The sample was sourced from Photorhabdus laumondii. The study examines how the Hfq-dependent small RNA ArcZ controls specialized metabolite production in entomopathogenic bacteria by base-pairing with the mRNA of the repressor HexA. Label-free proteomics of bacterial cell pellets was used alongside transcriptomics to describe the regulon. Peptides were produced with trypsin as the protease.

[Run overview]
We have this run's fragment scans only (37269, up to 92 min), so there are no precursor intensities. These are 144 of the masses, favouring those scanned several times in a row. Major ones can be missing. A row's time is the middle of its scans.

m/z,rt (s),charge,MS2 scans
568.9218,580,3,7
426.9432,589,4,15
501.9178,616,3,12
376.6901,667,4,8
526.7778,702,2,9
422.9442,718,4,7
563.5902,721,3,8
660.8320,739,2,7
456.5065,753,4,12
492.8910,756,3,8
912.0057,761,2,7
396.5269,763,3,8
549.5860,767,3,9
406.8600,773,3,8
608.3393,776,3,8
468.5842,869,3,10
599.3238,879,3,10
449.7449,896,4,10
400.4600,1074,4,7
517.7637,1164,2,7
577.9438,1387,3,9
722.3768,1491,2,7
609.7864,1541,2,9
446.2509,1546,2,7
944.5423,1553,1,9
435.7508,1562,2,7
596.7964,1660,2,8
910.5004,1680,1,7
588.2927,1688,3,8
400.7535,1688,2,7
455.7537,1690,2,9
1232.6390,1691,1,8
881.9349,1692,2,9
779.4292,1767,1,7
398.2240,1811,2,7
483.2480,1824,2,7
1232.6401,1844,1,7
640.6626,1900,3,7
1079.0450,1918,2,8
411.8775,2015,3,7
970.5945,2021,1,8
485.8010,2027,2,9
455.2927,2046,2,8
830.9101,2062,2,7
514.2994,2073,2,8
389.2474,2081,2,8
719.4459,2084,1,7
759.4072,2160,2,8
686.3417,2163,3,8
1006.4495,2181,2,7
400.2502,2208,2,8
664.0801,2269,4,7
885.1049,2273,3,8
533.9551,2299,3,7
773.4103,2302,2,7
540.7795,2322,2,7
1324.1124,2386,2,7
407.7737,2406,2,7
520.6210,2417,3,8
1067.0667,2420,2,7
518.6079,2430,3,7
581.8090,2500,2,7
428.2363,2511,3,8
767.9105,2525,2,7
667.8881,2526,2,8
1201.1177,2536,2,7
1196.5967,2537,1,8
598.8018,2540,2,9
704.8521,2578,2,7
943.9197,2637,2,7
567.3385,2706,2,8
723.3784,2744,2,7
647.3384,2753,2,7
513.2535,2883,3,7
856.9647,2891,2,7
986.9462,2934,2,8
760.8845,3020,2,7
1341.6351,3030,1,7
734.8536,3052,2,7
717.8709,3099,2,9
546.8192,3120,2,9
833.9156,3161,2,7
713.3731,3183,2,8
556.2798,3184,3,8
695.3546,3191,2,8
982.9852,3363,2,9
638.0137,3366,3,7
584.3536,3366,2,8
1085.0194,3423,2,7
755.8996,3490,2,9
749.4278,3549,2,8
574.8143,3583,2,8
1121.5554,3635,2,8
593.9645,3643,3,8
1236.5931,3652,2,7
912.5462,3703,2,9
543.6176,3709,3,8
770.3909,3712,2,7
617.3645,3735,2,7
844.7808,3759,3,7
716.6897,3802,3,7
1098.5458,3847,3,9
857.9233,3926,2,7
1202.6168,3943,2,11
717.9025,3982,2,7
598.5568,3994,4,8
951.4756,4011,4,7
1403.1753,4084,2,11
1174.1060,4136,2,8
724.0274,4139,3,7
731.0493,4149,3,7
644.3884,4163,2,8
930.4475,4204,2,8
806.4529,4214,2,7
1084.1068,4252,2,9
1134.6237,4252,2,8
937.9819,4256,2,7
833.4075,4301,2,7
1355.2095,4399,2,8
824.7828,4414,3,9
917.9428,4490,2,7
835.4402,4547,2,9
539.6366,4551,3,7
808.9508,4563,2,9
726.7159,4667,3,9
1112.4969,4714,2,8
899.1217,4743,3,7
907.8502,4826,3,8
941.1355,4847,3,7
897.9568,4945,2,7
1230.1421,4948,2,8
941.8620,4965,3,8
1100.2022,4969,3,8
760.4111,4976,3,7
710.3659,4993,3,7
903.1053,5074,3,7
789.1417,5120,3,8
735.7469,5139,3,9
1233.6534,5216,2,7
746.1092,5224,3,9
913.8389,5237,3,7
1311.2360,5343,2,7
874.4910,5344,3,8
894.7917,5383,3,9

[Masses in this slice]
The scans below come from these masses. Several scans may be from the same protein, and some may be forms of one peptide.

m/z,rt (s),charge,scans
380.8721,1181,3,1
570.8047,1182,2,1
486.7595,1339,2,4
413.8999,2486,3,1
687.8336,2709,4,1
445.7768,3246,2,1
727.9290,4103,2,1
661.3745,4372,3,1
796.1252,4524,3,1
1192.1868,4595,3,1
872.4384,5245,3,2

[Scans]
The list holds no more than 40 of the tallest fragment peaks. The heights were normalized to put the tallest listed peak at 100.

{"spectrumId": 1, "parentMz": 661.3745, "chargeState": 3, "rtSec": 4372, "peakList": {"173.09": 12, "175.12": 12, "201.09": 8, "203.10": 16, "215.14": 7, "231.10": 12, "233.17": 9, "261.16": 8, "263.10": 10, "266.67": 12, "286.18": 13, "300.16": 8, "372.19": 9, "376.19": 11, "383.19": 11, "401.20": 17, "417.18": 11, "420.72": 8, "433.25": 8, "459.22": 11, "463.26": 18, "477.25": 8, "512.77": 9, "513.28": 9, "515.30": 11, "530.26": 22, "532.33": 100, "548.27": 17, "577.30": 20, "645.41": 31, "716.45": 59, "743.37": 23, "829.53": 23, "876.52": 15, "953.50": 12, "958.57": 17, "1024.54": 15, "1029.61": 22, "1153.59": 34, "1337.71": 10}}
Peak labels: 175.12 y(1)+ | 532.33 y(4)+ | 266.67 y(4)++ | 645.41 y(5)+ | 716.45 y(6)+ | 829.53 y(7)+ | 958.57 y(8)+ | 1029.61 y(9)+ | 876.52 y(15)++ | 231.10 b(2)+ | 743.37 b(6)+ | 372.19 b(6)++ | 420.72 b(7)++ | 953.50 b(8)+ | 1024.54 b(9)+ | 512.77 b(9)++ | 1153.59 b(10)+ | 577.30 b(10)++ | 1337.71 b(12)+ | 203.10 a(2)+ | 173.09 internal-AE-CO | 201.09 internal-AE | 233.17 internal-FL-CO | 261.16 internal-FL | 513.28 internal-DLRQ
Proposed peptides: {"TEDLRQPLAELAIPFLR": "99%"}
Protein: Pimeloyl-[acyl-carrier protein] methyl ester esterase (bioH, Q7N9V7)

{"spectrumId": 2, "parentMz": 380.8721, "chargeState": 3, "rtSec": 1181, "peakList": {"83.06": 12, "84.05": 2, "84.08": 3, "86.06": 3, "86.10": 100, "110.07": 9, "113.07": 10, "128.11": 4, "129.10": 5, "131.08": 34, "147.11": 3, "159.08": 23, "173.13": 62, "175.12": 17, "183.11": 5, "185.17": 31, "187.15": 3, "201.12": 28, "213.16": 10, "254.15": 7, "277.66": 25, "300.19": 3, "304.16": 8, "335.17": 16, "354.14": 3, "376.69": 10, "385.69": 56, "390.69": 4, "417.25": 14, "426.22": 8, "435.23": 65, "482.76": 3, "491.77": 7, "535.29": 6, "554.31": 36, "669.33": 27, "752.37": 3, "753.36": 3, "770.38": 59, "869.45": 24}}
Peak labels: 175.12 y(1)+ | 304.16 y(2)+ | 417.25 y(3)+ | 554.31 y(4)+ | 277.66 y(4)++ | 669.33 y(5)+ | 335.17 y(5)++ | 770.38 y(6)+ | 385.69 y(6)++ | 869.45 y(7)+ | 435.23 y(7)++ | 491.77 y(8)++ | 535.29 y(9)++ | 159.08 b(2)+ | 752.37 y(6)-H2O+ | 753.36 y(6)-NH3+ | 376.69 y(6)-H2O++ | 426.22 y(7)-H2O++ | 482.76 y(8)-H2O++ | 254.15 b(3)-H2O+ | 131.08 a(2)+ | 173.13 internal-SI-CO | 183.11 internal-SI-H2O | 185.17 internal-IV-CO | 201.12 internal-SI | 213.16 internal-IV | 300.19 internal-SIV | 354.14 internal-TDH | 84.05 immonium E-H2O | 86.10 immonium L/I | 110.07 immonium H
Proposed peptides: {"ASIVTDHIER": "99%"}
Protein: FAD-dependent oxidoreductase (GPY51_22200, A0A6L9JXE9)

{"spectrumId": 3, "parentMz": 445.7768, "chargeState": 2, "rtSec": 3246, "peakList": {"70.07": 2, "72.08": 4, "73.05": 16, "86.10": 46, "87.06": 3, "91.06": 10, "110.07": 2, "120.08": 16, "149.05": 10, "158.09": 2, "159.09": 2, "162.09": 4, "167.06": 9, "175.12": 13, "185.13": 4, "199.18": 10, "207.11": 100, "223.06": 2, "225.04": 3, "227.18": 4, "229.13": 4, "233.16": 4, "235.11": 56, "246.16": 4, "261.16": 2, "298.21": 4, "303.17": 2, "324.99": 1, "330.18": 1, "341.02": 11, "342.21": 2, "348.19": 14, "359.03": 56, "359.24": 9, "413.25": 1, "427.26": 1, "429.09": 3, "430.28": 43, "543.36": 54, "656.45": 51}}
Peak labels: 175.12 y(1)+ | 246.16 y(2)+ | 359.24 y(3)+ | 430.28 y(4)+ | 543.36 y(5)+ | 656.45 y(6)+ | 235.11 b(2)+ | 348.19 b(3)+ | 158.09 y(1)-NH3+ | 229.13 y(2)-NH3+ | 342.21 y(3)-NH3+ | 413.25 y(4)-NH3+ | 330.18 b(3)-H2O+ | 207.11 a(2)+ | 185.13 internal-LA | 199.18 internal-LL-CO | 227.18 internal-LL | 233.16 internal-FL-CO | 261.16 internal-FL | 298.21 internal-LLA | 86.10 immonium L/I | 120.08 immonium F
Proposed peptides: {"SFLLALAR": "99%"}
Protein: FAD-dependent oxidoreductase (GPY51_22200, A0A6L9JXE9)

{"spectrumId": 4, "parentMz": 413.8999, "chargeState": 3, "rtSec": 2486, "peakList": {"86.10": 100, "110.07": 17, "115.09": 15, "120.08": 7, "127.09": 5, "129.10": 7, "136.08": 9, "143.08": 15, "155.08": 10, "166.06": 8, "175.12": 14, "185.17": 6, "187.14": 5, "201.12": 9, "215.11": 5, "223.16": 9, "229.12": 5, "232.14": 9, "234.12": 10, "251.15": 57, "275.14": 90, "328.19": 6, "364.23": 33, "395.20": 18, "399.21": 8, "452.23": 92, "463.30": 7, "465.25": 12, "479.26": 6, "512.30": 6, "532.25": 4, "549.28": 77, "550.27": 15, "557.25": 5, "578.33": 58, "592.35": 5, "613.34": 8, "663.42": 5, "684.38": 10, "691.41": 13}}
Peak labels: 175.12 y(1)+ | 232.14 y(2)+ | 395.20 y(3)+ | 452.23 y(4)+ | 549.28 y(5)+ | 275.14 y(5)++ | 251.15 b(2)+ | 364.23 b(3)+ | 463.30 b(4)+ | 578.33 b(5)+ | 691.41 b(6)+ | 215.11 y(2)-NH3+ | 532.25 y(5)-NH3+ | 223.16 a(2)+ | 663.42 a(6)+ | 127.09 internal-PG-CO | 155.08 internal-PG | 201.12 internal-DL-CO | 229.12 internal-DL | 328.19 internal-LVD | 465.25 internal-HLVD | 86.10 immonium L/I | 110.07 immonium H | 136.08 immonium Y | 550.27 y(5)+ isotope
Proposed peptides: {"LHLVDLPGYGR": "99%"}
Protein: Pimeloyl-[acyl-carrier protein] methyl ester esterase (bioH, Q7N9V7)

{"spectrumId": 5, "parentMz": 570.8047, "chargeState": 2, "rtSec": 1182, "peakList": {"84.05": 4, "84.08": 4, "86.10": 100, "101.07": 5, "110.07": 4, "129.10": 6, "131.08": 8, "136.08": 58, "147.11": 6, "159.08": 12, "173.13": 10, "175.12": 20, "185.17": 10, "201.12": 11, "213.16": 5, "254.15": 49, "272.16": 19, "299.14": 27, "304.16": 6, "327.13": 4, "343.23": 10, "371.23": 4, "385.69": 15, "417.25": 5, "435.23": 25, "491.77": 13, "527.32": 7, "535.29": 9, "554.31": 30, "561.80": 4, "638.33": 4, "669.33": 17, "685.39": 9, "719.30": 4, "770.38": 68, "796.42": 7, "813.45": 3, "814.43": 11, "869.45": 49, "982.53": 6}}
The same neutral mass as scan 2, in a different charge state and at about the same time. The peaks in common include scan 2's y(4)+, y(5)+, y(6)+, y(6)++, y(7)+, y(7)++, y(8)++ and y(9)++.
Peak labels: 175.12 y(1)+ | 304.16 y(2)+ | 417.25 y(3)+ | 554.31 y(4)+ | 669.33 y(5)+ | 770.38 y(6)+ | 385.69 y(6)++ | 869.45 y(7)+ | 435.23 y(7)++ | 982.53 y(8)+ | 491.77 y(8)++ | 535.29 y(9)++ | 159.08 b(2)+ | 272.16 b(3)+ | 371.23 b(4)+ | 254.15 b(3)-H2O+ | 131.08 a(2)+ | 561.80 precursor-H2O++ | 173.13 internal-SI-CO | 185.17 internal-IV-CO | 201.12 internal-SI | 213.16 internal-IV | 84.05 immonium E-H2O | 86.10 immonium L/I | 110.07 immonium H
Proposed peptides: {"ASIVTDHIER": "99%"}
Protein: FAD-dependent oxidoreductase (GPY51_22200, A0A6L9JXE9)
Probably mixed in: YYQGTPSPVK (2+), giving 147.11 y(1)+ | 327.13 b(2)+ | 343.23 y(3)+ | 527.32 y(5)+ | 685.39 y(7)+ | 813.45 y(8)+

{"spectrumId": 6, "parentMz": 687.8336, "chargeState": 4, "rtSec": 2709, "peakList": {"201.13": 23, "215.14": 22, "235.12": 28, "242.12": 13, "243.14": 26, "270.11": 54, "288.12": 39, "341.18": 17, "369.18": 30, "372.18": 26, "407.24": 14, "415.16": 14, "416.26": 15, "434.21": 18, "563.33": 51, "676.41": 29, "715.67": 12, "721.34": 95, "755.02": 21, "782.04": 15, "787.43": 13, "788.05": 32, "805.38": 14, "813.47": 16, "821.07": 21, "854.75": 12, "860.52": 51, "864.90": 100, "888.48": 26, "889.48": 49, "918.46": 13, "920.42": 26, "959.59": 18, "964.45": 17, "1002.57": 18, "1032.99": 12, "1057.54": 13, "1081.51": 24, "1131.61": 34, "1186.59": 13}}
Peak labels: 416.26 y(4)+ | 563.33 y(5)+ | 676.41 y(6)+ | 813.47 y(7)+ | 407.24 y(7)++ | 1057.54 y(9)+ | 1186.59 y(10)+ | 864.90 y(15)++ | 964.45 y(17)++ | 1032.99 y(18)++ | 1081.51 y(19)++ | 721.34 y(19)+++ | 755.02 y(20)+++ | 788.05 y(21)+++ | 854.75 y(23)+++ | 288.12 b(3)+ | 920.42 y(16)-NH3++ | 270.11 b(3)-H2O+ | 369.18 b(4)-H2O+ | 201.13 internal-TV | 235.12 internal-PH | 415.16 internal-PGEM | 434.21 internal-PHAQ
Proposed peptides: {"DATVVTPHAQPGEMQEDEHIFGALR": "99%"}
Protein: FAD-dependent oxidoreductase (GPY51_22200, A0A6L9JXE9)

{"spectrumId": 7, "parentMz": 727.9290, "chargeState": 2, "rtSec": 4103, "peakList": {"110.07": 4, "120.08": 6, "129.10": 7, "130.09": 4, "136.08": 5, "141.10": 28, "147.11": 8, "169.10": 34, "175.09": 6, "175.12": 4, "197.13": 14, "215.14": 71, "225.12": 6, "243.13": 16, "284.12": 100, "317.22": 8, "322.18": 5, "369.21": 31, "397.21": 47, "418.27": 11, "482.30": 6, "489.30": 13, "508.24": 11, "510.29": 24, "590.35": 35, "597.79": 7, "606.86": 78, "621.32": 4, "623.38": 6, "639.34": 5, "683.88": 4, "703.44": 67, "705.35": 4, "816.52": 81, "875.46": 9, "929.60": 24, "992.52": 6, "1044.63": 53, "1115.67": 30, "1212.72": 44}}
Peak labels: 147.11 y(1)+ | 317.22 y(3)+ | 418.27 y(4)+ | 489.30 y(5)+ | 590.35 y(6)+ | 703.44 y(7)+ | 816.52 y(8)+ | 929.60 y(9)+ | 1044.63 y(10)+ | 1115.67 y(11)+ | 1212.72 y(12)+ | 606.86 y(12)++ | 243.13 b(2)+ | 639.34 b(6)+ | 129.10 y(1)-H2O+ | 130.09 y(1)-NH3+ | 225.12 b(2)-H2O+ | 322.18 b(3)-H2O+ | 508.24 b(5)-H2O+ | 621.32 b(6)-H2O+ | 215.14 a(2)+ | 141.10 internal-PA-CO | 169.10 internal-PA | 284.12 internal-PAD | 397.21 internal-LPAD | 510.29 internal-PADII | 623.38 internal-PADIII
Proposed peptides: {"ELPADIIITATGLK": "99%"}
Protein: FAD-dependent oxidoreductase (GPY51_22200, A0A6L9JXE9)

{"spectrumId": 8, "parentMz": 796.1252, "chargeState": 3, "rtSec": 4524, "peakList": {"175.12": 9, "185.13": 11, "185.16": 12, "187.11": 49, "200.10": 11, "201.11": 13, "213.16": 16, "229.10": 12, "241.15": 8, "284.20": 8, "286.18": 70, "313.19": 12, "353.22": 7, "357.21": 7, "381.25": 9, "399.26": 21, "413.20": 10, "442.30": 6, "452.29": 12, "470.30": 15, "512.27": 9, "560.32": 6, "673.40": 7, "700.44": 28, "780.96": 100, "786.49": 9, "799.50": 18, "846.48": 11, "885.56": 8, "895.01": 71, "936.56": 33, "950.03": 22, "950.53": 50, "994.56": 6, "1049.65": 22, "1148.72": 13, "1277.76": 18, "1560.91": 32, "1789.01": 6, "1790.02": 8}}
Peak labels: 175.12 y(1)+ | 700.44 y(6)+ | 799.50 y(7)+ | 936.56 y(8)+ | 1049.65 y(9)+ | 1148.72 y(10)+ | 1277.76 y(11)+ | 1560.91 y(14)+ | 780.96 y(14)++ | 846.48 y(15)++ | 1789.01 y(16)+ | 895.01 y(16)++ | 994.56 y(18)++ | 187.11 b(2)+ | 286.18 b(3)+ | 399.26 b(4)+ | 470.30 b(5)+ | 950.03 y(17)-H2O++ | 950.53 y(17)-NH3++ | 381.25 b(4)-H2O+ | 452.29 b(5)-H2O+ | 442.30 a(5)+ | 185.13 internal-LA | 185.16 internal-VL-CO | 200.10 internal-AQ | 201.11 internal-PM-CO | 213.16 internal-VL | 229.10 internal-PM | 284.20 internal-VLA | 313.19 internal-LAQ | 413.20 internal-PSVE | 512.27 internal-PSVEV | 1790.02 y(16)+ isotope
Proposed peptides: {"SVVLAQPMPSVEVLHVGLEILR": "99%"}
Protein: Pimeloyl-[acyl-carrier protein] methyl ester esterase (bioH, Q7N9V7)

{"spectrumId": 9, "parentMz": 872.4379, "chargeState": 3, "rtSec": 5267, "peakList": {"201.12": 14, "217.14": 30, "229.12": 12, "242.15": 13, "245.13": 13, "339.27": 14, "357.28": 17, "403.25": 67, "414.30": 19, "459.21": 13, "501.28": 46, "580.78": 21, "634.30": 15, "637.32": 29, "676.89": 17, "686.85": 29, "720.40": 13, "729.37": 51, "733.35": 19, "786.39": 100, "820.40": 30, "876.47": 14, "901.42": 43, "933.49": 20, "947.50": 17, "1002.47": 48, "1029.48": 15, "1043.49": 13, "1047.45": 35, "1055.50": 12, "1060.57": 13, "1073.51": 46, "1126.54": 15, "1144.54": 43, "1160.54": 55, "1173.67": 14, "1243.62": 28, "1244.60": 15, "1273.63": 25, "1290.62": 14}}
Peak labels: -
Proposed peptides: no reliable match

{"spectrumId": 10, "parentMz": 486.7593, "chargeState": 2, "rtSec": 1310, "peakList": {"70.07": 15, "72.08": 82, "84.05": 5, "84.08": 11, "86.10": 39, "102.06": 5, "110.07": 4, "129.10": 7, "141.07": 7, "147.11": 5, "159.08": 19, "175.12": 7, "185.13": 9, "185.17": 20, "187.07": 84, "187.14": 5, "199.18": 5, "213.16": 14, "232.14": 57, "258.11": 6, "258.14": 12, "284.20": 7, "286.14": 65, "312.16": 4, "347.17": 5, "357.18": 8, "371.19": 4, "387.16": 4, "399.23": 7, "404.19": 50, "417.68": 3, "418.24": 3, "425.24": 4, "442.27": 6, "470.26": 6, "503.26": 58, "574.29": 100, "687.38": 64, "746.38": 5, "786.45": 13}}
Peak labels: 175.12 y(1)+ | 503.26 y(4)+ | 574.29 y(5)+ | 786.45 y(7)+ | 187.07 b(2)+ | 399.23 b(4)+ | 470.26 b(5)+ | 159.08 a(2)+ | 442.27 a(5)+ | 185.17 internal-LV-CO | 213.16 internal-LV | 284.20 internal-LVA | 72.08 immonium V | 84.05 immonium E-H2O | 86.10 immonium L/I | 102.06 immonium E
Proposed peptides: {"GELVAQAER": "55%", "GEVLAQAER": "45%"}
Two adjacent residues could be the other way round.
Protein: Tail fiber assembly protein (GPY51_16910, A0A6L9JS01), if the peptide is right

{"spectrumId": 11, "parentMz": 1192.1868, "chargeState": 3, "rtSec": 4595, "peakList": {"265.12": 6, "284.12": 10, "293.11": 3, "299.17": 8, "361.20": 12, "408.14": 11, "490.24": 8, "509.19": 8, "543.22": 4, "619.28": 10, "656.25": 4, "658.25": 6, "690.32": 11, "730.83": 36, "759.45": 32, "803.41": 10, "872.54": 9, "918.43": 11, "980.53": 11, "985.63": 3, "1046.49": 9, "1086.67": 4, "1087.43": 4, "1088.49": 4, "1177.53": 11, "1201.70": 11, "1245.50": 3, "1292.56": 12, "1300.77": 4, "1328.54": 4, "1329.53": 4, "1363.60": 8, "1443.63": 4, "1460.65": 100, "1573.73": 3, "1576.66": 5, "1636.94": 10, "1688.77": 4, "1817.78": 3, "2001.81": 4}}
Peak labels: -
Proposed peptides: unknown
A peptide near this m/z would explain some peaks: AINWNDEDQGTTFTYEDIPADMQDLAEEWR (3+), giving 299.17 b(3)+ | 361.20 y(2)+ | 490.24 y(3)+ | 619.28 y(4)+ | 690.32 y(5)+ | 803.41 y(6)+ | 918.43 y(7)+ | 1046.49 y(8)+ | 1177.53 y(9)+ | 1292.56 y(10)+ | 1363.60 y(11)+ | 1460.65 y(12)+ | 1573.73 y(13)+ | 1688.77 y(14)+ | 1817.78 y(15)+

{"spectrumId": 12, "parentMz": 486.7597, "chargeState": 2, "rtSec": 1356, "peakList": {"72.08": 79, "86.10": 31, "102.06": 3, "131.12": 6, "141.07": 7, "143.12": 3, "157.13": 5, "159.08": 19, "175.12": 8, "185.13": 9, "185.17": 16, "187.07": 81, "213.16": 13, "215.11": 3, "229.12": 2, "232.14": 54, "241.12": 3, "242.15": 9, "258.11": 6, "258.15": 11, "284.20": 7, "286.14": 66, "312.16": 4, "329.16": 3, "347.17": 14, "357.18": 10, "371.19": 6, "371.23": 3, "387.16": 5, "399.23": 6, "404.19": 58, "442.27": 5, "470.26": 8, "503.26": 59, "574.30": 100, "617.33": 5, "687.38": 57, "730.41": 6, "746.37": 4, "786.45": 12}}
Peak labels: 175.12 y(1)+ | 503.26 y(4)+ | 574.30 y(5)+ | 687.38 y(6)+ | 786.45 y(7)+ | 187.07 b(2)+ | 286.14 b(3)+ | 399.23 b(4)+ | 470.26 b(5)+ | 159.08 a(2)+ | 258.15 a(3)+ | 371.23 a(4)+ | 442.27 a(5)+ | 157.13 internal-LA-CO | 185.13 internal-LA | 185.17 internal-VL-CO | 213.16 internal-VL | 229.12 internal-EV | 284.20 internal-VLA | 72.08 immonium V | 86.10 immonium L/I | 102.06 immonium E
Proposed peptides: {"GEVLAQAER": "50%", "GELVAQAER": "25%"}
Two adjacent residues could be the other way round.

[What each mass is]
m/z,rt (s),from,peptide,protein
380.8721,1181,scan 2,ASIVTDHIER,FAD-dependent oxidoreductase (A0A6L9JXE9)
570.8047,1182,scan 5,ASIVTDHIER,FAD-dependent oxidoreductase (A0A6L9JXE9)
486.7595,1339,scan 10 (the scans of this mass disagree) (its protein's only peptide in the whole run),GELVAQAER (uncertain),"Tail fiber assembly protein (A0A6L9JS01), if the peptide is right (rests on one peptide)"
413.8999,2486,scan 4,LHLVDLPGYGR,bioH
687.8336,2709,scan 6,DATVVTPHAQPGEMQEDEHIFGALR,FAD-dependent oxidoreductase (A0A6L9JXE9)
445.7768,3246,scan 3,SFLLALAR,FAD-dependent oxidoreductase (A0A6L9JXE9)
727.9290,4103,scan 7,ELPADIIITATGLK,FAD-dependent oxidoreductase (A0A6L9JXE9)
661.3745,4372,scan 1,TEDLRQPLAELAIPFLR,bioH
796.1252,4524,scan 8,SVVLAQPMPSVEVLHVGLEILR,bioH
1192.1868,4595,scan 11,unknown,-
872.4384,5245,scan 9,unknown,-

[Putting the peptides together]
- Scans 1, 4 and 8: 3 peptides of Pimeloyl-[acyl-carrier protein] methyl ester esterase (bioH, Q7N9V7). These scans cover residues 42-52 and 163-201 of its 261 residues.
- Scans 2, 3, 5, 6 and 7: 4 peptides of FAD-dependent oxidoreductase (GPY51_22200, A0A6L9JXE9). These scans cover residues 263-270, 310-319, 332-345 and 413-437 of its 482 residues.